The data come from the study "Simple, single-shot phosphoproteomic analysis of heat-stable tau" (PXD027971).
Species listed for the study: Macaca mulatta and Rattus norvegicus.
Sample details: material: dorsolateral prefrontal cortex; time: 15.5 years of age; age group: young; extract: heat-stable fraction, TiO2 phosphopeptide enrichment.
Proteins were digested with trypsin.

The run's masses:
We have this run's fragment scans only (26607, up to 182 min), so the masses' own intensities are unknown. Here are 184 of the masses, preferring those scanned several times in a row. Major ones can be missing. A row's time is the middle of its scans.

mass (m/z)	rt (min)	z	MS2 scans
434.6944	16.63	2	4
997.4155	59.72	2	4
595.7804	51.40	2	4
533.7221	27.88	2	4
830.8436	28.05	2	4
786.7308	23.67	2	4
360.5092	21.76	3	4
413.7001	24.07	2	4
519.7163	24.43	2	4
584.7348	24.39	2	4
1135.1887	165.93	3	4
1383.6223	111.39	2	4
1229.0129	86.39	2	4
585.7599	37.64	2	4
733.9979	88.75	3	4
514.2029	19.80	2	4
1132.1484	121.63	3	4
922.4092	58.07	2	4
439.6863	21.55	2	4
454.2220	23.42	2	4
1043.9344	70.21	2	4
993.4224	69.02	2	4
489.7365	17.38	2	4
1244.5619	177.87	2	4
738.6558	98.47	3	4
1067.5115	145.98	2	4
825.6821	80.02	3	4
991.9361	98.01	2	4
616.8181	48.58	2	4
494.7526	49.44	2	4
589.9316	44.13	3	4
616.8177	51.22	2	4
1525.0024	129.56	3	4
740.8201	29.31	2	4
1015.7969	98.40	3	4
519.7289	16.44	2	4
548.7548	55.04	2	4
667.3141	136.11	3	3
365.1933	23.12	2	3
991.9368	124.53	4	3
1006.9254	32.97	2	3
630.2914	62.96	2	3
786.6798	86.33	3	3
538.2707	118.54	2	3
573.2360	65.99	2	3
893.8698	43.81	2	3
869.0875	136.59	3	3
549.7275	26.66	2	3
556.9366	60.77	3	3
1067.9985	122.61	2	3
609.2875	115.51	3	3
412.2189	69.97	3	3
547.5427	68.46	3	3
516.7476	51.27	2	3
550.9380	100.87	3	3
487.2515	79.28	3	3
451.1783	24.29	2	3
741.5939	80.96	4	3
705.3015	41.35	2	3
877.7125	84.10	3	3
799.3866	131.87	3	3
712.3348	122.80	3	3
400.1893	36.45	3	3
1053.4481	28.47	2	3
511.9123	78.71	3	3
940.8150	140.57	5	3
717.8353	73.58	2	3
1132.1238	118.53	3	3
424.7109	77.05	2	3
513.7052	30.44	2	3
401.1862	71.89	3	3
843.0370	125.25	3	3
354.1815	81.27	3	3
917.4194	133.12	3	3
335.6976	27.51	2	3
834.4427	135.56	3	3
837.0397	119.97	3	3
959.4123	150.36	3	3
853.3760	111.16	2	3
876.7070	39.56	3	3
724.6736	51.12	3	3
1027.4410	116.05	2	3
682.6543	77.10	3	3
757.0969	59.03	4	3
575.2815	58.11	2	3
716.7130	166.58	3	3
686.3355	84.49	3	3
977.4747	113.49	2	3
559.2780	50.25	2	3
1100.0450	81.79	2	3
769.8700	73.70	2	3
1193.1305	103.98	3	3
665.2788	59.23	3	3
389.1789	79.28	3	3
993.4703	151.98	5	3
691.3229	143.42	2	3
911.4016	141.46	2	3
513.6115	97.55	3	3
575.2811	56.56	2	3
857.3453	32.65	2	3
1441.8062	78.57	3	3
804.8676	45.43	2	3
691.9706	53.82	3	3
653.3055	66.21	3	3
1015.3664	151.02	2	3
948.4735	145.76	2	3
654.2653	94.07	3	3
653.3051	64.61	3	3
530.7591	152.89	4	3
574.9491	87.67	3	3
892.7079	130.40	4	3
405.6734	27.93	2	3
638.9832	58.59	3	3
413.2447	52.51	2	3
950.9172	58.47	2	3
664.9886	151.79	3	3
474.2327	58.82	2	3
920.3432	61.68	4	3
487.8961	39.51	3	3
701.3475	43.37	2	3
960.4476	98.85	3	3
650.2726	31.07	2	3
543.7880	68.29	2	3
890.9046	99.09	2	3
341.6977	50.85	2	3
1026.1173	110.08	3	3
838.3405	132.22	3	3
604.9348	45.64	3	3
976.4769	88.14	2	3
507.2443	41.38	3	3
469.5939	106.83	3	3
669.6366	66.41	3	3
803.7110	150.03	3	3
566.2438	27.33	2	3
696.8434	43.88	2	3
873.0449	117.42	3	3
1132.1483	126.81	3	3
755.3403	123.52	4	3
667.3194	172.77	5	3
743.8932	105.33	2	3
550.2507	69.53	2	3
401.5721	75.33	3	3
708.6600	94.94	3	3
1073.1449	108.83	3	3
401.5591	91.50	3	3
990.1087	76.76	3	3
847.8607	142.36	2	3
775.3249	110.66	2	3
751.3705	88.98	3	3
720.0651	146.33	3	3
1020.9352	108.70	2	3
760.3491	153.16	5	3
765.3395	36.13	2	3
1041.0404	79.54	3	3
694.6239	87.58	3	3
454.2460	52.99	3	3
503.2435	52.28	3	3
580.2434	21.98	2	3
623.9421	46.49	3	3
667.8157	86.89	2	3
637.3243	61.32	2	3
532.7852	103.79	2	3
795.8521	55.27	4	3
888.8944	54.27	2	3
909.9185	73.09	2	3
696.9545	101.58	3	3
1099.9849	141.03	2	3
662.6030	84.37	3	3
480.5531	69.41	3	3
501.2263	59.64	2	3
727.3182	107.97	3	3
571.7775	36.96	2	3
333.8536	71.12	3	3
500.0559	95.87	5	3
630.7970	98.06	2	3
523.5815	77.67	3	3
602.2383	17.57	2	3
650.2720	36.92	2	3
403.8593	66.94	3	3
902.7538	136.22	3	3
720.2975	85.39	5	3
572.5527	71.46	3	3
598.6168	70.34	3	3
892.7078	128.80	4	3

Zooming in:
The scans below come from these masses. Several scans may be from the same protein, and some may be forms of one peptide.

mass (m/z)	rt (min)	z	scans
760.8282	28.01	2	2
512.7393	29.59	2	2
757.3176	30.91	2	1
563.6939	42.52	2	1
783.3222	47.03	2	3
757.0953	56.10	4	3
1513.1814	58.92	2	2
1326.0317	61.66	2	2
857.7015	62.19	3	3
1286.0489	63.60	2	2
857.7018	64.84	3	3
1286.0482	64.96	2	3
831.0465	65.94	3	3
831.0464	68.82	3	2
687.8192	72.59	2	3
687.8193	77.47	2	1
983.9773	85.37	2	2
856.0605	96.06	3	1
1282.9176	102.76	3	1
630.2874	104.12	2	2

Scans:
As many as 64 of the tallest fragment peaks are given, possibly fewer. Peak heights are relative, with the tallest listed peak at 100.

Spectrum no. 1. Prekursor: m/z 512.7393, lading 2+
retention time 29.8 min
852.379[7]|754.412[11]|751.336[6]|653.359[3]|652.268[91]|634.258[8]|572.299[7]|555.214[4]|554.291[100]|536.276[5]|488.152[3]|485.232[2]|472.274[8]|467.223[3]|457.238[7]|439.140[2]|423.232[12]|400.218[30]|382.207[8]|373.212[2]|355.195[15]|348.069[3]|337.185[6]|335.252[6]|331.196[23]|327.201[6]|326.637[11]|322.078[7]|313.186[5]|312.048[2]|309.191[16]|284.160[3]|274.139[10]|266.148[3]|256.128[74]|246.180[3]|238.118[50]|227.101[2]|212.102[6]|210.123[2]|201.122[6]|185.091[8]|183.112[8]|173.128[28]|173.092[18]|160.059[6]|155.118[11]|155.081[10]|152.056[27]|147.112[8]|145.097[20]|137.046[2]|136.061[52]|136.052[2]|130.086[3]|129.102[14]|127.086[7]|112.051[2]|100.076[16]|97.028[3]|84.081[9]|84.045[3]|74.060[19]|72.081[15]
Peak annotations: 72.081 is Imm-V | 74.060 is Imm-T | 84.081 is Imm-K-NH3 | 129.102 is y1-H2O | 130.086 is y1-NH3 | 145.097 is a2 | 147.112 is y1 | 155.081 is b2-H2O | 173.092 is b2 | 173.128 is internal TV-CO | 183.112 is internal TV-H2O | 185.091 is internal PS | 201.122 is internal TV | 256.128 is b3-H2O | 274.139 is b3 | 313.186 is y3-H2O | 322.078 is internal PGS(+79.97) | 326.637 is y6(2+) | 331.196 is y3 | 355.195 is b4-H2O | 400.218 is y4-H3PO4 | 457.238 is y5-H3PO4 | 554.291 is y6-H3PO4 | 555.214 is y5 | 634.258 is y6-H2O | 652.268 is y6 | 653.359 is y7-H3PO4 | 751.336 is y7 | 754.412 is y8-H3PO4 | 852.379 is y8
Rank 1: ATTVPGS(+79.97)PSK [0.98]

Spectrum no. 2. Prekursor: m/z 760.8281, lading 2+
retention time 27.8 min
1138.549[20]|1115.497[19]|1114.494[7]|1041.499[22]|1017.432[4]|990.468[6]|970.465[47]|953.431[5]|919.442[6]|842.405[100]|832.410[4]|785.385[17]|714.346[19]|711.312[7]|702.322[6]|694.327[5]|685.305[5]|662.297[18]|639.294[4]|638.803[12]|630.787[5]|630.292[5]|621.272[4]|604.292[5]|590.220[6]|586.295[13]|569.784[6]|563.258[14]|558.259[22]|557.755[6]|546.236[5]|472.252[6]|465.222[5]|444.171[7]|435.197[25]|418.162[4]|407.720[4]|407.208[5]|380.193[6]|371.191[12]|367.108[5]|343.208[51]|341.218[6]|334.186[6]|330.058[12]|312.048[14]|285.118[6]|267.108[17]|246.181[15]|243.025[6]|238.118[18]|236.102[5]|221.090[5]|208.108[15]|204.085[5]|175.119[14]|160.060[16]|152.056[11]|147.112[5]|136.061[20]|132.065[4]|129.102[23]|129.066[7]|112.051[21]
Peak annotations: 129.066 is b2 | 175.119 is y1 | 285.118 is b4-H3PO4 | 343.208 is y3 | 472.252 is y4 | 569.784 is y11(2+) | 586.295 is y5 | 604.292 is y12-H3PO4(2+) | 714.346 is y6 | 785.385 is y7 | 842.405 is y8 | 953.431 is y9-NH3 | 970.465 is y9 | 1041.499 is y10 | 1138.549 is y11
Rank 1: AGSS(+79.97)PAQGAQNEPAR [0.95]

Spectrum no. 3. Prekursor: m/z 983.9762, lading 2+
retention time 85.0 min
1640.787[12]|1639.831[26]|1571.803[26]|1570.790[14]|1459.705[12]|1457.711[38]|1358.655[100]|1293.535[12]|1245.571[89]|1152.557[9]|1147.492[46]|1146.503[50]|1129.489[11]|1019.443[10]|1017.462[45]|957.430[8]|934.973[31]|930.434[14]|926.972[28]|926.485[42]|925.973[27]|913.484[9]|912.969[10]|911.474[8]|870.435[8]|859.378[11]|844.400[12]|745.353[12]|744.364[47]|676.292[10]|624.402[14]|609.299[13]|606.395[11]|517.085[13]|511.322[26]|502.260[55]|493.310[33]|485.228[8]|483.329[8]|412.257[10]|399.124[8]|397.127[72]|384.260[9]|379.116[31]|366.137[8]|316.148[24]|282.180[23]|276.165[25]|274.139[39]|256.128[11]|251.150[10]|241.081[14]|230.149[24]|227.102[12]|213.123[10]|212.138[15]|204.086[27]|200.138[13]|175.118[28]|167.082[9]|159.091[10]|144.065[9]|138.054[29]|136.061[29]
Peak annotations: 175.118 is y1 | 212.138 is b2-H2O | 213.123 is b2-NH3 | 227.102 is internal PE | 230.149 is b2 | 276.165 is y2 | 316.148 is internal VES | 412.257 is b4-H3PO4 | 485.228 is y4-NH3 | 502.260 is y4 | 511.322 is b5-H3PO4 | 609.299 is b5 | 624.402 is b6-H3PO4 | 744.364 is y6 | 859.378 is y7 | 930.434 is y8 | 934.973 is precursor-H3PO4(2+) | 1017.462 is y9 | 1129.489 is y10-NH3 | 1146.503 is y10 | 1245.571 is y11 | 1358.655 is y12 | 1457.711 is y13 | 1570.790 is y14 | 1639.831 is y15-H3PO4
Rank 1: KTS(+79.97)LVIVESADNQPETR [0.98]

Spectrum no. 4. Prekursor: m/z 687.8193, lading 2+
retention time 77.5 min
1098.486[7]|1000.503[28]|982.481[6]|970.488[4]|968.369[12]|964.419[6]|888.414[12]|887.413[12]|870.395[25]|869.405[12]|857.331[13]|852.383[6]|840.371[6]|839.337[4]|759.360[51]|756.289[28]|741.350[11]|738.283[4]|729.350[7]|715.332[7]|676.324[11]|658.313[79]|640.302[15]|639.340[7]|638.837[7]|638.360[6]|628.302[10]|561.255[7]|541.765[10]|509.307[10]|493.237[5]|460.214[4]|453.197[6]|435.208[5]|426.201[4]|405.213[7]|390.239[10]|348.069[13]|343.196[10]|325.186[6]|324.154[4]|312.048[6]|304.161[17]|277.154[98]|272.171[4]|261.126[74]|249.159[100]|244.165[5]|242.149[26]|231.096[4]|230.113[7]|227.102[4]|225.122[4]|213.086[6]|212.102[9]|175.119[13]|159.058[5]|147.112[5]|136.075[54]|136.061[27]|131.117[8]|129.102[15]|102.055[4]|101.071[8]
Peak annotations: 101.071 is Imm-Q | 102.055 is Imm-E | 136.075 is Imm-Y | 175.119 is y1 | 212.102 is internal QT-H2O | 230.113 is internal QT | 242.149 is internal LQ | 249.159 is a2 | 277.154 is b2 | 304.161 is y2 | 325.186 is internal LQT-H2O | 343.196 is internal LQT | 390.239 is b3 | 405.213 is internal YLQ | 460.214 is y4-H3PO4 | 658.313 is y6-H3PO4 | 738.283 is y6-H2O | 756.289 is y6 | 759.360 is y7-H3PO4 | 857.331 is y7 | 887.413 is y8-H3PO4 | 888.414 is y8-H3PO4+i | 968.369 is y8-NH3 | 1000.503 is y9-H3PO4 | 1098.486 is y9
Rank 1: LYLQTPTSS(+79.97)ER [0.65]; else LYLQTPTS(+79.97)SER [0.35]

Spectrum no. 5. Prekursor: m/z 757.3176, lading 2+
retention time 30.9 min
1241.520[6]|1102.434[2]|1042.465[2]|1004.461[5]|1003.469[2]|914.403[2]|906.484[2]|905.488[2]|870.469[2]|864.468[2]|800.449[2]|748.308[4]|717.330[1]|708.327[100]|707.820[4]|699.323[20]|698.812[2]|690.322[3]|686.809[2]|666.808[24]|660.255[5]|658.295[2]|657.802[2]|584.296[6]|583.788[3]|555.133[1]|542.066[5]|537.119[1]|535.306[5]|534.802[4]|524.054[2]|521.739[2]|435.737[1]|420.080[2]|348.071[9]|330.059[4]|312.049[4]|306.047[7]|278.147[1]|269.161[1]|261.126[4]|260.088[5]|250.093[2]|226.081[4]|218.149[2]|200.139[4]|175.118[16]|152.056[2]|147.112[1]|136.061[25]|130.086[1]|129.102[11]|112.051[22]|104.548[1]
Peak annotations: no assignments
Rank 1: no confident match

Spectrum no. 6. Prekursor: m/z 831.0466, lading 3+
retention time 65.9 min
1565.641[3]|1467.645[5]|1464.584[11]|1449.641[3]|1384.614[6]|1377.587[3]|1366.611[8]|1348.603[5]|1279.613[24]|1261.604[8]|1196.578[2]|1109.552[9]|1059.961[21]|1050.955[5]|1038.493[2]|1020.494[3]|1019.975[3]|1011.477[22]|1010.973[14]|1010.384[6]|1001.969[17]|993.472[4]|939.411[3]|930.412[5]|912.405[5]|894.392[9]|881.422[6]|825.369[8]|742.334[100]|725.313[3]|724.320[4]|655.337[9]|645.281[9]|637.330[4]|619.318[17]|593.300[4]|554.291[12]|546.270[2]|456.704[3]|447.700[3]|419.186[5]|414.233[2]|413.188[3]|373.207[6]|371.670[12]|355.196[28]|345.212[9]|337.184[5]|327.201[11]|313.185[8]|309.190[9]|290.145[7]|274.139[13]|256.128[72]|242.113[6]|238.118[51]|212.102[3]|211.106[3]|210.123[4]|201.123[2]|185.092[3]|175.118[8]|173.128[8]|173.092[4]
Compared with scan 1, this peptide measures about 1466.65 Da heavier. Recurring here: scan 1's b2 and b3. Moved by the same mass, divided by the ion's charge: that scan's y6(2+) to 1059.961 (y19(2+) here).
Peak annotations: 173.092 is b2 | 173.128 is internal TV-CO | 175.118 is y1 | 185.092 is internal SP | 201.123 is internal TV | 242.113 is internal PGS | 256.128 is b3-H2O | 274.139 is b3 | 290.145 is y2 | 309.190 is internal KTP-H2O | 313.185 is internal PSK | 327.201 is internal KTP | 345.212 is a4 | 355.196 is b4-H2O | 371.670 is y6(2+) | 373.207 is b4 | 413.188 is y7-H3PO4(2+) | 414.233 is internal PSKT | 419.186 is y3 | 456.704 is y8-H3PO4(2+) | 554.291 is b12-NH3(2+) | 645.281 is y5 | 724.320 is y6-H2O | 725.313 is y6-NH3 | 742.334 is y6 | 825.369 is precursor-NH3(3+) | 912.405 is y8-H3PO4 | 930.412 is y16-H2O(2+) | 939.411 is y16(2+) | 1010.384 is y8 | 1010.973 is y19-H3PO4(2+) | 1011.477 is y9-H3PO4 | 1050.955 is y19-H2O(2+) | 1059.961 is y19(2+) | 1366.611 is y12-H3PO4 | 1464.584 is y12 | 1467.645 is y13-H3PO4 | 1565.641 is y13
Rank 1: ATTVPGSPSKTPEEVST(+79.97)PPEEDR [0.95]

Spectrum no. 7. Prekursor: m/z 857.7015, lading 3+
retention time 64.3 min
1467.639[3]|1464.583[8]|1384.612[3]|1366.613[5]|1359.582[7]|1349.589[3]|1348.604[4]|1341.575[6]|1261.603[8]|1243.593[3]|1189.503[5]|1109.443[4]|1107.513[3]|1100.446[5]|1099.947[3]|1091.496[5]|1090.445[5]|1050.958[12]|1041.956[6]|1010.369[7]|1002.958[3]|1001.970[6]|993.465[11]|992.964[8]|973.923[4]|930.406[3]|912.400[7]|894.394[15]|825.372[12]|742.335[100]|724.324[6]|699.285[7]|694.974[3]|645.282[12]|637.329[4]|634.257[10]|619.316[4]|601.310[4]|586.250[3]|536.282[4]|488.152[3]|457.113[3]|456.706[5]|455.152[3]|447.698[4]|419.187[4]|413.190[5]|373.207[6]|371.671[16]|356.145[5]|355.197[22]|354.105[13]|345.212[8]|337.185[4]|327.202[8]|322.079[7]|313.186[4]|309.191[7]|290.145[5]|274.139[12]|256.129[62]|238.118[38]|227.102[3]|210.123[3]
Peak annotations: 227.102 is internal PE | 256.129 is b3-H2O | 274.139 is b3 | 290.145 is y2 | 309.191 is internal KTP-H2O | 327.202 is internal KTP | 345.212 is a4 | 355.197 is b4-H2O | 356.145 is internal PEE | 371.671 is y6(2+) | 373.207 is b4 | 413.190 is y7-H3PO4(2+) | 419.187 is y3 | 456.706 is y8-H3PO4(2+) | 634.257 is internal PGSPS(+79.97)K | 645.282 is y5 | 724.324 is y6-H2O | 742.335 is y6 | 825.372 is y7-H3PO4 | 912.400 is y8-H3PO4 | 930.406 is y16-H3PO4(2+) | 973.923 is y17-H3PO4(2+) | 1050.958 is y19-H3PO4(2+) | 1099.947 is y19(2+) | 1100.446 is y19(2+)+i | 1107.513 is b11 | 1109.443 is y9 | 1366.613 is y12-H3PO4 | 1464.583 is y12
Rank 1: ATTVPGSPS(+79.97)KTPEEVST(+79.97)PPEEDR [0.45]; else ATTVPGS(+79.97)PSKTPEEVST(+79.97)PPEEDR [0.30]; else ATTVPGSPSKT(+79.97)PEEVST(+79.97)PPEEDR [0.20]

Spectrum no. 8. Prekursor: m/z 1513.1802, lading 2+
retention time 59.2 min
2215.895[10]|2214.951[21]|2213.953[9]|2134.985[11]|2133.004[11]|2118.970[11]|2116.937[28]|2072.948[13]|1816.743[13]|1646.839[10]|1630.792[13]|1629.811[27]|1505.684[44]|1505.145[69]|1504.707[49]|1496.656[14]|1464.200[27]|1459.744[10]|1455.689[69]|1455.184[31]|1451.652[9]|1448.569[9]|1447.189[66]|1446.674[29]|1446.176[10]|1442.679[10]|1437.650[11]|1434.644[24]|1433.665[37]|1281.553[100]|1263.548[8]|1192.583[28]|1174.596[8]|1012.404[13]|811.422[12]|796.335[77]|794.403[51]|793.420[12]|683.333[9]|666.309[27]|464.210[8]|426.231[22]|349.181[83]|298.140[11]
Peak annotations: 298.140 is internal PAE | 349.181 is y3 | 426.231 is internal EKPA | 464.210 is y4 | 666.309 is b6-NH3 | 683.333 is b6 | 793.420 is b7-H2O | 794.403 is b7-NH3 | 796.335 is y8 | 811.422 is b7 | 1012.404 is y10 | 1192.583 is b11-NH3 | 1263.548 is y13-H2O | 1281.553 is y13 | 1448.569 is y14 | 1451.652 is y15-H3PO4 | 1459.744 is b14-NH3 | 1464.200 is precursor-H3PO4(2+) | 1646.839 is b16-H3PO4 | 1816.743 is y18 | 2116.937 is y22-H3PO4 | 2214.951 is y22
Rank 1: QEKPAEKPAETPVATS(+79.97)PTATDSTSGDSSR [0.90]

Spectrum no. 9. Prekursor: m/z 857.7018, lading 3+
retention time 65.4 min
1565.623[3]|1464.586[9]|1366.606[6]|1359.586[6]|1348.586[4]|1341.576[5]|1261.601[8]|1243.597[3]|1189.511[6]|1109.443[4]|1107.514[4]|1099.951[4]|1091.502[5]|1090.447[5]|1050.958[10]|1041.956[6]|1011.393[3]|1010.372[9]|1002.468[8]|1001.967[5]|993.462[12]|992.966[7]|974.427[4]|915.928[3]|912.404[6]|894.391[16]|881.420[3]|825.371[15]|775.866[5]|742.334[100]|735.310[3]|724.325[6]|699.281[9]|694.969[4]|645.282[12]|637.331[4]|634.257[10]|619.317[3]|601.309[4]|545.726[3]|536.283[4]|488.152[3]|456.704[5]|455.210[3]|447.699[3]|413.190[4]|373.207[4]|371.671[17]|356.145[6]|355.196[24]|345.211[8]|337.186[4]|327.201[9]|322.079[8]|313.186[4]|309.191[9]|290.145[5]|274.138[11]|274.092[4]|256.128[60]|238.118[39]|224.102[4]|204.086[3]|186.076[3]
Against scan 6, the neutral mass is about 79.97 Da heavier. Shared peaks include that scan's b4, y2, y5, y6, y6(2+), y8, y12 and y13. Shifted by that mass, divided by the ion's charge: that scan's y19(2+) to 1099.951.
Peak annotations: 256.128 is b3-H2O | 274.138 is b3 | 290.145 is y2 | 309.191 is internal KTP-H2O | 313.186 is internal PSK | 322.079 is internal PGS(+79.97) | 327.201 is internal KTP | 345.211 is a4 | 355.196 is b4-H2O | 356.145 is internal PEE | 371.671 is y6(2+) | 373.207 is b4 | 413.190 is y7-H3PO4(2+) | 455.210 is internal PEEV | 456.704 is y8-H3PO4(2+) | 634.257 is internal PGS(+79.97)PSK | 645.282 is y5 | 724.325 is y6-H2O | 742.334 is y6 | 825.371 is y7-H3PO4 | 912.404 is y8-H3PO4 | 1010.372 is y8 | 1050.958 is y19-H3PO4(2+) | 1099.951 is y19(2+) | 1107.514 is b11 | 1109.443 is y9 | 1366.606 is y12-H3PO4 | 1464.586 is y12 | 1565.623 is y13
Rank 1: ATTVPGS(+79.97)PSKTPEEVST(+79.97)PPEEDR [0.70]; else ATTVPGSPS(+79.97)KTPEEVST(+79.97)PPEEDR [0.15]

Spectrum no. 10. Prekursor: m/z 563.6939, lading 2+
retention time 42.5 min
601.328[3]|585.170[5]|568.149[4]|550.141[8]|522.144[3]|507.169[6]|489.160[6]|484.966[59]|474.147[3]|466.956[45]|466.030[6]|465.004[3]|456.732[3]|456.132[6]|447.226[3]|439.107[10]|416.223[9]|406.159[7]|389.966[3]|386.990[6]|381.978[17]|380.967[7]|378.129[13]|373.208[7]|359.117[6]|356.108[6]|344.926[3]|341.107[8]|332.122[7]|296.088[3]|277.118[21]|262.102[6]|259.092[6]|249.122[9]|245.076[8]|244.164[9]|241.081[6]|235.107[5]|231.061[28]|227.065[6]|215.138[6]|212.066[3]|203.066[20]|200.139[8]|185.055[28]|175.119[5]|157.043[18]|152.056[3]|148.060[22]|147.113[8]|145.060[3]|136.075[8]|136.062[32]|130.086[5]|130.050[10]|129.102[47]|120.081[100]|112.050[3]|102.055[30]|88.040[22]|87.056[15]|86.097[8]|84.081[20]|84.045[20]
Peak annotations: 84.045 is Imm-E-H2O | 87.056 is Imm-N | 88.040 is a1 | 102.055 is Imm-E | 120.081 is Imm-F | 130.050 is y1-H2O | 148.060 is y1 | 203.066 is a2 | 231.061 is b2 | 245.076 is y2-NH3 | 262.102 is y2 | 359.117 is y3-NH3 | 378.129 is b3 | 406.159 is internal FEE | 474.147 is y4-NH3 | 489.160 is b4-H2O | 507.169 is b4
Rank 1: DDFEEDNNE [0.98]

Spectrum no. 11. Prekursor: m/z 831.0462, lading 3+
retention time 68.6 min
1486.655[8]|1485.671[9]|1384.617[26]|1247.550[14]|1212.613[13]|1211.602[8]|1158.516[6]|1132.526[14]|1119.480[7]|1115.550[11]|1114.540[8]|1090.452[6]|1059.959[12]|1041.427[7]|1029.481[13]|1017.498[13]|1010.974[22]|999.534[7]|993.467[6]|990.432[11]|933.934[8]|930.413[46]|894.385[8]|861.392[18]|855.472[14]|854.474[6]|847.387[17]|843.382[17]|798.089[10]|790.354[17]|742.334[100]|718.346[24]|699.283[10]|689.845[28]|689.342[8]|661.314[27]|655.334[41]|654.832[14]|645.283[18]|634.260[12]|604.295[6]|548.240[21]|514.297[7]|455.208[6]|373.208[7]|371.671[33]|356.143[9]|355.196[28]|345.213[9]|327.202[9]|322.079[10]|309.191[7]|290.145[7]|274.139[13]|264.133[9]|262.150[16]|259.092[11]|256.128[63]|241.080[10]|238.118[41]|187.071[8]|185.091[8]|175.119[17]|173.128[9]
Same precursor as scan 6, but 3 min later. A modification may sit on another residue here, which would move the fragments between the two sites. The peaks in common include scan 6's b3, b4, y1, y2, y5, y6, y6(2+) and y19(2+).
Peak annotations: 175.119 is y1 | 185.091 is internal PS | 256.128 is b3-H2O | 274.139 is b3 | 290.145 is y2 | 309.191 is internal KTP-H2O | 322.079 is internal PGS(+79.97) | 327.202 is internal KTP | 345.213 is a4 | 355.196 is b4-H2O | 356.143 is internal PEE | 371.671 is y6(2+) | 373.208 is b4 | 455.208 is internal PEEV | 634.260 is internal PGS(+79.97)PSK | 645.283 is y5 | 742.334 is y6 | 843.382 is y7 | 930.413 is y8 | 933.934 is y17-H3PO4(2+) | 1010.974 is y19-H3PO4(2+) | 1029.481 is y9 | 1059.959 is y19(2+) | 1158.516 is y10 | 1384.617 is y12 | 1485.671 is y13
Rank 1: ATTVPGS(+79.97)PSKTPEEVSTPPEEDR [0.75]; else ATTVPGSPS(+79.97)KTPEEVSTPPEEDR [0.15]; else ATTVPGSPSKT(+79.97)PEEVSTPPEEDR [0.10]
Probably mixed in: EEEGKEEEVGEEEEAEGGEEAAK, 3+, precursor 831.68. Ions: 259.092 is b2 | 604.295 is y6 | 661.314 is y7 | 790.354 is y8 | 861.392 is y9 | 990.432 is y10 | 1119.480 is y11

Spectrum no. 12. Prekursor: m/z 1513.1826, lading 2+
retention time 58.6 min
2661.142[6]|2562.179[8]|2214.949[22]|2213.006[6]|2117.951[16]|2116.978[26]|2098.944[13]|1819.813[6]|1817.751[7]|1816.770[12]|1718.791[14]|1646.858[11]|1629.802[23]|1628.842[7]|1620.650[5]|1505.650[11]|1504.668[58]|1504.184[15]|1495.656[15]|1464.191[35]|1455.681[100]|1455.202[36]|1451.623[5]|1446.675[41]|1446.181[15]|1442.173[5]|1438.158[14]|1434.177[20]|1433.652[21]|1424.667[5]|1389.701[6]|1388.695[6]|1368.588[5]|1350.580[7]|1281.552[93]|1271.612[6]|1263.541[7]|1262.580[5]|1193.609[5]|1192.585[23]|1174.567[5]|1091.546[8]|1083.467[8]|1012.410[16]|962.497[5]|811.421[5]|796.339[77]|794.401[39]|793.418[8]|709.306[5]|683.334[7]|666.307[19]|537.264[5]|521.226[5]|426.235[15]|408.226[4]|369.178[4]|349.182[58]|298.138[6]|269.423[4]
Same precursor as scan 8. Recurring here: scan 8's b6, b7, y3, y8, y10, y13, y18 and y22.
Peak annotations: 298.138 is internal PAE | 349.182 is y3 | 369.178 is b3-NH3 | 426.235 is internal EKPA | 521.226 is y5 | 537.264 is b5-NH3 | 666.307 is b6-NH3 | 683.334 is b6 | 709.306 is y7 | 793.418 is b7-H2O | 794.401 is b7-NH3 | 796.339 is y8 | 811.421 is b7 | 962.497 is b9-NH3 | 1012.410 is y10 | 1083.467 is y11 | 1091.546 is b10-NH3 | 1192.585 is b11-NH3 | 1263.541 is y13-H2O | 1271.612 is y26-H3PO4(2+) | 1281.552 is y13 | 1350.580 is y14-H3PO4 | 1388.695 is b13-NH3 | 1389.701 is b13-NH3+i | 1451.623 is y15-H3PO4 | 1464.191 is precursor-H3PO4(2+) | 1504.184 is precursor-H2O(2+) | 1504.668 is precursor-NH3(2+) | 1620.650 is y16 | 1646.858 is b16-H3PO4 | 1718.791 is y18-H3PO4 | 1816.770 is y18 | 1819.813 is y19-H3PO4 | 2116.978 is y22-H3PO4 | 2213.006 is b21-NH3 | 2214.949 is y22 | 2562.179 is b25
Rank 1: QEKPAEKPAETPVATS(+79.97)PTATDSTSGDSSR [0.80]; else QEKPAEKPAETPVAT(+79.97)SPTATDSTSGDSSR [0.15]

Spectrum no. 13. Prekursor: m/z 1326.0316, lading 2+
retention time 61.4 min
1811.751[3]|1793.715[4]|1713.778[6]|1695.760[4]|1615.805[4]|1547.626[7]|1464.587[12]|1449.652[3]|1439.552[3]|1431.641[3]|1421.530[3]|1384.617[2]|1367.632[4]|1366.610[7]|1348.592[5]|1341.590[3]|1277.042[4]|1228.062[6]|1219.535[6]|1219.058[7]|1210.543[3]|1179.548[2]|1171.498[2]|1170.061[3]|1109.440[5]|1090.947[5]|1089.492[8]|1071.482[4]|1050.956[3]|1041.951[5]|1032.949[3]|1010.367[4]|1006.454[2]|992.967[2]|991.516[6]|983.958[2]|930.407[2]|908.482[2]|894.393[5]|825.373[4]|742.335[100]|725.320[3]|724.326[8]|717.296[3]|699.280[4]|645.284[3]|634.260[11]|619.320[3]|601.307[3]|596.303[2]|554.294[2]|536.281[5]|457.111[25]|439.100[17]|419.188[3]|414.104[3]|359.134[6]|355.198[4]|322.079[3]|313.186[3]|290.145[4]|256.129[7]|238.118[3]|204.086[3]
Peak annotations: 256.129 is b3-H2O | 290.145 is y2 | 313.186 is internal PSK | 322.079 is internal PGS(+79.97) | 355.198 is b4-H2O | 419.188 is y3 | 596.303 is b7-H3PO4 | 634.260 is b12-NH3(2+) | 645.284 is y5 | 724.326 is y6-H2O | 742.335 is y6 | 825.373 is y7-H3PO4 | 908.482 is b10-H3PO4 | 930.407 is y16-H3PO4(2+) | 1006.454 is b10 | 1010.367 is y8 | 1089.492 is b11-H3PO4 | 1090.947 is y19-H3PO4(2+) | 1109.440 is y9 | 1277.042 is precursor-H3PO4(2+) | 1366.610 is y12-H3PO4 | 1464.587 is y12 | 1547.626 is y13-H3PO4 | 1811.751 is b17-H3PO4
Rank 1: ATTVPGS(+79.97)PSKT(+79.97)PEEVST(+79.97)PPEEDR [0.45]; else ATT(+79.97)VPGSPSKT(+79.97)PEEVST(+79.97)PPEEDR [0.35]; else AT(+79.97)TVPGSPSKT(+79.97)PEEVST(+79.97)PPEEDR [0.15]

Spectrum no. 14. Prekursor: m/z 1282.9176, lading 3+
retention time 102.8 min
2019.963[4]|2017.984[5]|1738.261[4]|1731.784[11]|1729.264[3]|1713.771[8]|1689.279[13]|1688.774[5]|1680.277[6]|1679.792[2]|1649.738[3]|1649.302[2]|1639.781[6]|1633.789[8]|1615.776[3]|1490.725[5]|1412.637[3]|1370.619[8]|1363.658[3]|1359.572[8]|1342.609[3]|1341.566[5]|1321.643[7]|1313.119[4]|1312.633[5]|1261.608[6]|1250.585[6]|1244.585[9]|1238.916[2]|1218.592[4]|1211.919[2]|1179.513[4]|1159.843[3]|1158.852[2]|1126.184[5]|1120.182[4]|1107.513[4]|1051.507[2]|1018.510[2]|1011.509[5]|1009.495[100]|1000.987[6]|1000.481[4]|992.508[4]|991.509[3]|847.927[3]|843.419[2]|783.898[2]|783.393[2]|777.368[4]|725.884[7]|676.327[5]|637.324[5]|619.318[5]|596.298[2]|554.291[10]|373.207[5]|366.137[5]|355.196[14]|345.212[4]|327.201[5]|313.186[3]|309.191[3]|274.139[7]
Peak annotations: 274.139 is b3 | 309.191 is internal KTP-H2O | 313.186 is internal PSK | 327.201 is internal KTP | 345.212 is a4 | 355.196 is b4-H2O | 373.207 is b4 | 596.298 is b7-H3PO4 | 676.327 is y6 | 725.884 is y12(2+) | 777.368 is y7 | 783.393 is y13(2+) | 783.898 is y13(2+)+i | 847.927 is y14(2+) | 1000.481 is y17-H2O(2+) | 1000.987 is y17-NH3(2+) | 1009.495 is y17(2+) | 1018.510 is y9 | 1107.513 is b11 | 1321.643 is y23-H3PO4(2+) | 1370.619 is y23(2+) | 1412.637 is y24-NH3(2+) | 1679.792 is b31-H3PO4(2+) | 1688.774 is y30-H3PO4(2+) | 1689.279 is y30-H3PO4(2+)+i | 1729.264 is y30-NH3(2+) | 1731.784 is b17-H3PO4 | 2017.984 is y17
Rank 1: ATTVPGS(+79.97)PSKTPEEVST(+79.97)PPEEDRLYLQTPTSSER [0.50]; else ATTVPGSPSKT(+79.97)PEEVST(+79.97)PPEEDRLYLQTPTSSER [0.15]; else ATTVPGSPS(+79.97)KTPEEVST(+79.97)PPEEDRLYLQTPTSSER [0.10]; else ATTVPGS(+79.97)PSKTPEEVS(+79.97)TPPEEDRLYLQTPTSSER [0.10]

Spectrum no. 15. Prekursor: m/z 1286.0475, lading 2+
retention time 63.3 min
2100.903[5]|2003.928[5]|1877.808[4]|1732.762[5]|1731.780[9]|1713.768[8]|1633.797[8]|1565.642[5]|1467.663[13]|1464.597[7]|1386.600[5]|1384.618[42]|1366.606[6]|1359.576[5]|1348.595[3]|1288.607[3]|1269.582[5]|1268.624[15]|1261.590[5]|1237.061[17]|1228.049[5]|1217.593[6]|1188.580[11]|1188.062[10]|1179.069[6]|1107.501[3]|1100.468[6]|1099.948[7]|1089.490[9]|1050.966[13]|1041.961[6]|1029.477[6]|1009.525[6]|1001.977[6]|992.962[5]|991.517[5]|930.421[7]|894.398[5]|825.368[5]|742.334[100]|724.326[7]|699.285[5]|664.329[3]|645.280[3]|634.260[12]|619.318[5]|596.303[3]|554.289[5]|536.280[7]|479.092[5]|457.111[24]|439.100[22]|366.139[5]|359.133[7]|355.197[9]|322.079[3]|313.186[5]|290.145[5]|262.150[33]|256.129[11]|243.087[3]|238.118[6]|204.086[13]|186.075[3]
Relative to scan 6, the neutral mass is about 79.96 Da heavier. Recurring here: scan 6's y2, y5, y6 and y13. Moved by the same mass, divided by the ion's charge: that scan's y19(2+) to 1099.948.
Peak annotations: 256.129 is b3-H2O | 290.145 is y2 | 313.186 is internal PSK | 322.079 is internal PGS(+79.97) | 355.197 is b4-H2O | 596.303 is b7-H3PO4 | 634.260 is b12-NH3(2+) | 645.280 is y5 | 724.326 is y6-H2O | 742.334 is y6 | 825.368 is y7-H2O | 930.421 is y8 | 1029.477 is y9 | 1050.966 is y19-H3PO4(2+) | 1089.490 is b11-H3PO4 | 1099.948 is y19(2+) | 1237.061 is precursor-H3PO4(2+) | 1366.606 is y12-H2O | 1384.618 is y12 | 1467.663 is y13-H3PO4 | 1565.642 is y13 | 1731.780 is b17-H3PO4 | 1877.808 is y16 | 2100.903 is y19-H3PO4
Rank 1: ATTVPGS(+79.97)PSKT(+79.97)PEEVSTPPEEDR [0.55]; else ATTVPGS(+79.97)PSKTPEEVST(+79.97)PPEEDR [0.30]

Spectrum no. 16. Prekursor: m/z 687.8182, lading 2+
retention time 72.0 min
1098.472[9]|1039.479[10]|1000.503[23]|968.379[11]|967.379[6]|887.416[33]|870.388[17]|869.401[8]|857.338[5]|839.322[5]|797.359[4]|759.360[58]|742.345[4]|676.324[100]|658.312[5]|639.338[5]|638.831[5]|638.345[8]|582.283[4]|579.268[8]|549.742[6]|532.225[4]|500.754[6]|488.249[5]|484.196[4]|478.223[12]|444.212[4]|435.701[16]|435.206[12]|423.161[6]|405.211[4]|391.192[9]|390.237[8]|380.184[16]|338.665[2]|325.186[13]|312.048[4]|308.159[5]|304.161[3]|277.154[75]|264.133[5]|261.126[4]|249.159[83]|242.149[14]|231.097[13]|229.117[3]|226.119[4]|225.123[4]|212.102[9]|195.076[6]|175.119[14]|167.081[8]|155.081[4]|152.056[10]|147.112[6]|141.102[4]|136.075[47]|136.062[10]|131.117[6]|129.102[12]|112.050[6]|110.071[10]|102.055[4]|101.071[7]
Peak annotations: 101.071 is Imm-Q | 102.055 is Imm-E | 136.075 is Imm-Y | 175.119 is y1 | 242.149 is internal LQ | 249.159 is a2 | 277.154 is b2 | 304.161 is y2 | 338.665 is y6(2+) | 380.184 is y7-H3PO4(2+) | 390.237 is b3 | 391.192 is y3 | 405.211 is internal YLQ | 423.161 is internal LQT(+79.97) | 444.212 is y8-H3PO4(2+) | 478.223 is y4 | 484.196 is y8-H2O(2+) | 500.754 is y9-H3PO4(2+) | 549.742 is y9(2+) | 579.268 is y5 | 582.283 is y10-H3PO4(2+) | 638.831 is precursor-H3PO4(2+) | 639.338 is precursor-H3PO4(2+)+i | 658.312 is y6-H2O | 676.324 is y6 | 759.360 is y7-H3PO4 | 839.322 is y7-H2O | 857.338 is y7 | 887.416 is y8-H3PO4 | 967.379 is y8-H2O | 1000.503 is y9-H3PO4 | 1098.472 is y9
Rank 1: LYLQT(+79.97)PTSSER [0.99]

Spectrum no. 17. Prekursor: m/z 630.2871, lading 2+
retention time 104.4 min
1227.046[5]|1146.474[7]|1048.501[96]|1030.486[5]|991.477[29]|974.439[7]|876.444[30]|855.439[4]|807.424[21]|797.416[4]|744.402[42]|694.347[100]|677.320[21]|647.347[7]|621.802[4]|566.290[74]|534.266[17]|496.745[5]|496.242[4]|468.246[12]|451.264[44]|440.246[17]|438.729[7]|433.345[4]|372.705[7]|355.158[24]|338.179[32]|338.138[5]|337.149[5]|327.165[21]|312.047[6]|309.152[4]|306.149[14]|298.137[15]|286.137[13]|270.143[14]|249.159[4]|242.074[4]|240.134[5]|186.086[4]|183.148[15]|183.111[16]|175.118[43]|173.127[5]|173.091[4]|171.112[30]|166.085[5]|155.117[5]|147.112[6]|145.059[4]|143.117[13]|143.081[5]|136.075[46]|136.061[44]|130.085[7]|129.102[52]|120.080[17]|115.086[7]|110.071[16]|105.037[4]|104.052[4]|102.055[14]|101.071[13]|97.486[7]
Peak annotations: 101.071 is Imm-Q | 136.075 is Imm-Y | 143.117 is a2 | 171.112 is b2 | 175.118 is y1 | 286.137 is b3 | 338.179 is y2 | 355.158 is b4-H3PO4 | 438.729 is y7-H3PO4(2+) | 451.264 is y3 | 468.246 is b5-H3PO4 | 496.242 is y8-H3PO4(2+) | 496.745 is y8-H3PO4(2+)+i | 566.290 is y4 | 677.320 is y5-NH3 | 694.347 is y5 | 807.424 is y6 | 876.444 is y7-H3PO4 | 974.439 is y7 | 991.477 is y8-H3PO4 | 1048.501 is y9-H3PO4 | 1146.474 is y9
Rank 1: LGDS(+79.97)LQDLYR [0.99]

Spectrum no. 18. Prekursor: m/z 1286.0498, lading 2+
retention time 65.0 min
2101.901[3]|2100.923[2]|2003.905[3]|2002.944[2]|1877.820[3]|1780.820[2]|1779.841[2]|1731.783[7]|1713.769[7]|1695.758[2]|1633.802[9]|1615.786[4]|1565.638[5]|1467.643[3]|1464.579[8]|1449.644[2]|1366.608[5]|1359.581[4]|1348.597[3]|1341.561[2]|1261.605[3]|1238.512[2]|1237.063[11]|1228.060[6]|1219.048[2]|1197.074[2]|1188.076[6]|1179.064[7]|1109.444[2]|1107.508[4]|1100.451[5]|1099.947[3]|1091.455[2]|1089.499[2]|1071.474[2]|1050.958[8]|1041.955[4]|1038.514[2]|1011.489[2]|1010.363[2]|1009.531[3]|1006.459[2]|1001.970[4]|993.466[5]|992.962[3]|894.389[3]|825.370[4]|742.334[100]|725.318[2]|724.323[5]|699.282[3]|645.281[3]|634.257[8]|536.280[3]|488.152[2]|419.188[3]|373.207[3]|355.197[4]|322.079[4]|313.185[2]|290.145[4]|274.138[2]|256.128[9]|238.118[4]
Relative to scan 6, this peptide measures about 79.97 Da heavier. The peaks in common include that scan's b3, b4, y2, y3, y5, y6, y12 and y13. Moved by the same mass, divided by the ion's charge: scan 6's y19(2+) to 1099.947.
Peak annotations: 256.128 is b3-H2O | 274.138 is b3 | 290.145 is y2 | 313.185 is internal PSK | 322.079 is internal PGS(+79.97) | 355.197 is b4-H2O | 373.207 is b4 | 419.188 is y3 | 634.257 is internal PGS(+79.97)PSK | 645.281 is y5 | 724.323 is y6-H2O | 725.318 is y6-NH3 | 742.334 is y6 | 825.370 is y7-H3PO4 | 1006.459 is b10 | 1009.531 is b11-H3PO4 | 1050.958 is y19-H3PO4(2+) | 1089.499 is b11-H2O | 1099.947 is y19(2+) | 1100.451 is y19(2+)+i | 1107.508 is b11 | 1109.444 is y9 | 1237.063 is precursor-H3PO4(2+) | 1366.608 is y12-H3PO4 | 1464.579 is y12 | 1467.643 is y13-H3PO4 | 1565.638 is y13 | 1731.783 is b17-H3PO4 | 1779.841 is y16-H3PO4 | 1877.820 is y16 | 2100.923 is y19-H3PO4
Rank 1: ATTVPGS(+79.97)PSKTPEEVST(+79.97)PPEEDR [0.95]

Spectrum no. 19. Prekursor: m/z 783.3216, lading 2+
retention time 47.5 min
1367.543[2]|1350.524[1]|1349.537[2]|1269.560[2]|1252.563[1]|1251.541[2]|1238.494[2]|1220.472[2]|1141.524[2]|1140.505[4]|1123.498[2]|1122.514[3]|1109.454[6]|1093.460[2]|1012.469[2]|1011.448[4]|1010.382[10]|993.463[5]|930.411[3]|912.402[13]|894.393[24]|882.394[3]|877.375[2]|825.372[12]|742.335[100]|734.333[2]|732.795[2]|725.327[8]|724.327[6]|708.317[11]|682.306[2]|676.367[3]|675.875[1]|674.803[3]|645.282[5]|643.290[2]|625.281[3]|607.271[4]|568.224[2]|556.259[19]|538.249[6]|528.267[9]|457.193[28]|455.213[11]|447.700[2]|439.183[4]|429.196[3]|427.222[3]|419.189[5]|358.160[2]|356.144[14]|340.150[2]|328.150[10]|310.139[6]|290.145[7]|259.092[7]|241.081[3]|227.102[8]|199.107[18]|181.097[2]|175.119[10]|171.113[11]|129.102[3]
Compared with scan 6, the neutral mass is about 925.49 Da lighter. Shared peaks include that scan's y1, y2, y3, y5, y6 and y8.
Peak annotations: 171.113 is a2 | 175.119 is y1 | 181.097 is b2-H2O | 199.107 is b2 | 227.102 is internal PE | 241.081 is internal EE-H2O | 259.092 is internal EE | 290.145 is y2 | 310.139 is b3-H2O | 328.150 is b3 | 340.150 is internal EEV-H2O | 356.144 is internal PEE | 358.160 is internal EEV | 419.189 is y3 | 429.196 is a4 | 439.183 is b4-H2O | 455.213 is internal PEEV | 457.193 is b4 | 528.267 is a5 | 538.249 is b5-H2O | 556.259 is b5 | 568.224 is internal PPEED | 625.281 is b6-H2O | 643.290 is b6 | 645.282 is y5 | 724.327 is y6-H2O | 732.795 is y12(2+) | 734.333 is precursor-H3PO4(2+) | 742.335 is y6 | 825.372 is y7-H3PO4 | 912.402 is y8-H3PO4 | 1010.382 is y8 | 1109.454 is y9 | 1140.505 is y10-H3PO4 | 1220.472 is y10-H2O | 1238.494 is y10 | 1269.560 is y11-H3PO4 | 1349.537 is y11-H2O | 1367.543 is y11
Rank 1: TPEEVST(+79.97)PPEEDR [0.98]

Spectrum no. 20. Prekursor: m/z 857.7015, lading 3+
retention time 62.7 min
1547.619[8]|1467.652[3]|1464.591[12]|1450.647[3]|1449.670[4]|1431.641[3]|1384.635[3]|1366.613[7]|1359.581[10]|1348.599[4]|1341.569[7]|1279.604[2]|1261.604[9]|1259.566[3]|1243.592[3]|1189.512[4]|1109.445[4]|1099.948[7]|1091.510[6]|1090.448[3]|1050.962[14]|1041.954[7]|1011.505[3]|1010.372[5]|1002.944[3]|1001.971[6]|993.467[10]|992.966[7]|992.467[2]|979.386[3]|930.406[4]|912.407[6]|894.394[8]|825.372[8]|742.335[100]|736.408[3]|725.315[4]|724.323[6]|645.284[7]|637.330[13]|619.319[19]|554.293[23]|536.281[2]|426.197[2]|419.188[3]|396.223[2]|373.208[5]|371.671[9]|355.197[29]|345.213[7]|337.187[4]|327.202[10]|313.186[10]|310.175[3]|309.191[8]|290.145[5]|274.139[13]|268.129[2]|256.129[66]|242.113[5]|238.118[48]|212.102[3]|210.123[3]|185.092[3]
Peak annotations: 185.092 is internal SP | 242.113 is internal PGS | 256.129 is b3-H2O | 274.139 is b3 | 290.145 is y2 | 309.191 is internal KTP-H2O | 327.202 is internal KTP | 345.213 is a4 | 355.197 is b4-H2O | 371.671 is y6(2+) | 373.208 is b4 | 419.188 is y3 | 645.284 is y5 | 724.323 is y6-H2O | 725.315 is y6-NH3 | 742.335 is y6 | 825.372 is y7-H3PO4 | 912.407 is y8-H3PO4 | 930.406 is y16-H3PO4(2+) | 979.386 is y16(2+) | 1010.372 is y8 | 1050.962 is y19-H3PO4(2+) | 1099.948 is y19(2+) | 1109.445 is y9 | 1366.613 is y12-H3PO4 | 1464.591 is y12 | 1467.652 is y13-H3PO4 | 1547.619 is y13-H2O
Rank 1: ATTVPGSPS(+79.97)KTPEEVST(+79.97)PPEEDR [0.40]; else ATTVPGSPSKT(+79.97)PEEVST(+79.97)PPEEDR [0.40]; else ATTVPGSPS(+79.97)KTPEEVS(+79.97)TPPEEDR [0.05]; else ATTVPGSPSKT(+79.97)PEEVS(+79.97)TPPEEDR [0.05]

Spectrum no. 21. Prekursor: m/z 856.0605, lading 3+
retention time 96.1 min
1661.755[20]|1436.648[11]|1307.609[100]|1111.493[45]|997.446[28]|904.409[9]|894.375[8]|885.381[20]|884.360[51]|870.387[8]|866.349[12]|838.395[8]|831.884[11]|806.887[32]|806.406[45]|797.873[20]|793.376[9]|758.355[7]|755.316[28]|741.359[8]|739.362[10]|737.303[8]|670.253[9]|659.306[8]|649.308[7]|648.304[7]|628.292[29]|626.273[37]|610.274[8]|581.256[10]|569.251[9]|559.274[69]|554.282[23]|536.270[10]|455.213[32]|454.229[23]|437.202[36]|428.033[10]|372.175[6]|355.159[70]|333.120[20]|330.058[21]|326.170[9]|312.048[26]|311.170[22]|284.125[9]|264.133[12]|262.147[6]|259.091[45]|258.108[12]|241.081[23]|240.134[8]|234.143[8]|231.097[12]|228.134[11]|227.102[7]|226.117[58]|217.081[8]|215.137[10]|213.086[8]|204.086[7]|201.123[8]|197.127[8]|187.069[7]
Peak annotations: 187.069 is internal EG | 197.127 is internal PV | 201.123 is internal TV | 215.137 is internal IT | 226.117 is internal PQ | 227.102 is internal EP | 228.134 is internal VQ | 231.097 is a2 | 234.143 is y2 | 241.081 is b2-H2O | 258.108 is internal QE | 259.091 is b2 | 311.170 is internal PVN | 326.170 is internal EPV | 333.120 is internal QGM(+15.99) | 355.159 is internal PQE | 372.175 is b3 | 437.202 is y4-NH3 | 454.229 is y4 | 455.213 is b4-H2O | 554.282 is b5-H2O | 569.251 is y5 | 626.273 is y6 | 737.303 is y7-H2O | 739.362 is b7-H2O | 755.316 is y7 | 866.349 is y8-H2O | 884.360 is y8 | 904.409 is b8 | 997.446 is y9 | 1111.493 is y10 | 1307.609 is y12 | 1436.648 is y13 | 1661.755 is y15
Rank 1: EEITVQGM(+15.99)PQEPVNIEEGDGYSK picked at isotope +1 [0.95]

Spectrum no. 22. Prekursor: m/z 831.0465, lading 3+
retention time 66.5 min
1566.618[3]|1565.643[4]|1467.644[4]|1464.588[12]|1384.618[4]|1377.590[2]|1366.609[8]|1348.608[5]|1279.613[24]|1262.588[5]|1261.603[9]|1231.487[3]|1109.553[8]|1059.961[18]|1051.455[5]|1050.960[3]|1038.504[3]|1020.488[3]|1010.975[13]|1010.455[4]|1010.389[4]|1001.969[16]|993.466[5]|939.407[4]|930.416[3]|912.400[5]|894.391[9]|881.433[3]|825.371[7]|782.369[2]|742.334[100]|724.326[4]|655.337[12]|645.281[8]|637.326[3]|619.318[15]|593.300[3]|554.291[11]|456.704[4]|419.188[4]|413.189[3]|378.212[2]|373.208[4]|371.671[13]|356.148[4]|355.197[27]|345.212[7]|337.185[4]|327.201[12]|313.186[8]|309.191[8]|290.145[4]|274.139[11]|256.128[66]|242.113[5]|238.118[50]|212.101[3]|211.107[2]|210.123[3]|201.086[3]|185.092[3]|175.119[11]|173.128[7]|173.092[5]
The same precursor as scan 6. The peaks in common include scan 6's y5, y6, y6(2+), y8, y12, y13, y16(2+) and y19(2+).
Peak annotations: 173.092 is b2 | 175.119 is y1 | 185.092 is internal SP | 242.113 is internal PGS | 256.128 is b3-H2O | 274.139 is b3 | 290.145 is y2 | 309.191 is internal KTP-H2O | 313.186 is internal PSK | 327.201 is internal KTP | 345.212 is a4 | 355.197 is b4-H2O | 371.671 is y6(2+) | 373.208 is b4 | 413.189 is y7-H3PO4(2+) | 419.188 is y3 | 456.704 is y8-H3PO4(2+) | 554.291 is b12-NH3(2+) | 645.281 is y5 | 724.326 is y6-H2O | 742.334 is y6 | 825.371 is precursor-NH3(3+) | 912.400 is y8-H3PO4 | 939.407 is y16(2+) | 1010.389 is y8 | 1010.975 is y19-H3PO4(2+) | 1050.960 is y19-H2O(2+) | 1051.455 is y19-NH3(2+) | 1059.961 is y19(2+) | 1366.609 is y12-H3PO4 | 1464.588 is y12 | 1467.644 is y13-H3PO4 | 1565.643 is y13
Rank 1: ATTVPGSPSKTPEEVST(+79.97)PPEEDR [0.95]

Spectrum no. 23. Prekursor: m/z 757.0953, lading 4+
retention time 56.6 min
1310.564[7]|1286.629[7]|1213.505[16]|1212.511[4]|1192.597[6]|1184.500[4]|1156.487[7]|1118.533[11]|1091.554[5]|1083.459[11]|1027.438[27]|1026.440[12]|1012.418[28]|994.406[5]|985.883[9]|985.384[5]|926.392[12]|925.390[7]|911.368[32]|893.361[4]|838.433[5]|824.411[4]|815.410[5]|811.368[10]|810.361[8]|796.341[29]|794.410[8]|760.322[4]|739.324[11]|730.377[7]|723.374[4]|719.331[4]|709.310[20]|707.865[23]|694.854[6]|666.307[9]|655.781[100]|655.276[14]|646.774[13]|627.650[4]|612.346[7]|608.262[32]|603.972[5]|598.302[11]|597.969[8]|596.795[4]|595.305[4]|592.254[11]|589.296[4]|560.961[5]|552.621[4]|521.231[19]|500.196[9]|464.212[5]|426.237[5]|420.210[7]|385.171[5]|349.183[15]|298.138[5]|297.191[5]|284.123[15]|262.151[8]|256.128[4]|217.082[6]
Same neutral mass as scan 8, in a different charge state, but 3 min earlier. Recurring here: scan 8's y3, y4, y8 and y10.
Peak annotations: 262.151 is y2 | 297.191 is internal KPA | 298.138 is internal PAE | 349.183 is y3 | 426.237 is internal EKPA | 464.212 is y4 | 521.231 is y5 | 595.305 is internal PAETPV | 596.795 is b11-NH3(2+) | 608.262 is y6 | 666.307 is b6-NH3 | 694.854 is b13-NH3(2+) | 709.310 is y7 | 730.377 is b14-NH3(2+) | 794.410 is b7-NH3 | 796.341 is y8 | 811.368 is y17-H3PO4(2+) | 893.361 is y9-H2O | 911.368 is y9 | 994.406 is y10-H2O | 1012.418 is y10 | 1083.459 is y11 | 1184.500 is y12
Rank 1: QEKPAEKPAETPVATS(+79.97)PTATDSTSGDSSR [0.70]; else QEKPAEKPAETPVAT(+79.97)SPTATDSTSGDSSR [0.10]

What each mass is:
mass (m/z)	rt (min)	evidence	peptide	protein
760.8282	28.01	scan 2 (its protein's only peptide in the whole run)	AGSS(+79.97)PAQGAQNEPAR	TCF20 (rests on one peptide)
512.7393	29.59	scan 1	ATTVPGS(+79.97)PSK	ANK2
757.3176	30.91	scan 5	unassigned	-
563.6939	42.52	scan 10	DDFEEDNNE	ANK2
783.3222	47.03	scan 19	TPEEVST(+79.97)PPEEDR	ANK2
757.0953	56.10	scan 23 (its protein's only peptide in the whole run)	QEKPAEKPAETPVATS(+79.97)PTATDSTSGDSSR (uncertain)	RAD23B, if the peptide is right (rests on one peptide)
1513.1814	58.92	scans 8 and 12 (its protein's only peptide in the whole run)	QEKPAEKPAETPVATS(+79.97)PTATDSTSGDSSR	RAD23B (rests on one peptide)
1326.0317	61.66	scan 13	ATTVPGS(+79.97)PSKT(+79.97)PEEVST(+79.97)PPEEDR (site uncertain)	ANK2
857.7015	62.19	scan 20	ATTVPGSPS(+79.97)KTPEEVST(+79.97)PPEEDR (site uncertain)	ANK2
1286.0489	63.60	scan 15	ATTVPGS(+79.97)PSKT(+79.97)PEEVSTPPEEDR (site uncertain)	ANK2
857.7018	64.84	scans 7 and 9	ATTVPGS(+79.97)PSKTPEEVST(+79.97)PPEEDR (site uncertain)	ANK2
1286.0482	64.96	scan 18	ATTVPGS(+79.97)PSKTPEEVST(+79.97)PPEEDR	ANK2
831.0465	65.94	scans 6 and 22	ATTVPGSPSKTPEEVST(+79.97)PPEEDR	ANK2
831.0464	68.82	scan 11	ATTVPGS(+79.97)PSKTPEEVSTPPEEDR (site uncertain)	ANK2
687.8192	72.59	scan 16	LYLQT(+79.97)PTSSER	ANK2
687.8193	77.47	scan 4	LYLQTPTSS(+79.97)ER (site uncertain)	ANK2
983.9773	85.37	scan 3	KTS(+79.97)LVIVESADNQPETR	ANK2
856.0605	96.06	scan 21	EEITVQGM(+15.99)PQEPVNIEEGDGYSK picked at isotope +1	ANK2
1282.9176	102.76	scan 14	ATTVPGS(+79.97)PSKTPEEVST(+79.97)PPEEDRLYLQTPTSSER (site uncertain)	ANK2
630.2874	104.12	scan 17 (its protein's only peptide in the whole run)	LGDS(+79.97)LQDLYR	Cnksr2 (rests on one peptide)

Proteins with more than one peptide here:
- Scans 1, 3, 4, 6, 7, 9, 10, 11, 13, 14, 15, 16, 18, 19, 20, 21 and 22: 8 peptides of Ankyrin 2 (ANK2, F7H4E8). These scans cover residues 3783-3816, 3839-3855, 3943-3965 and 4037-4045 of its 4045 residues.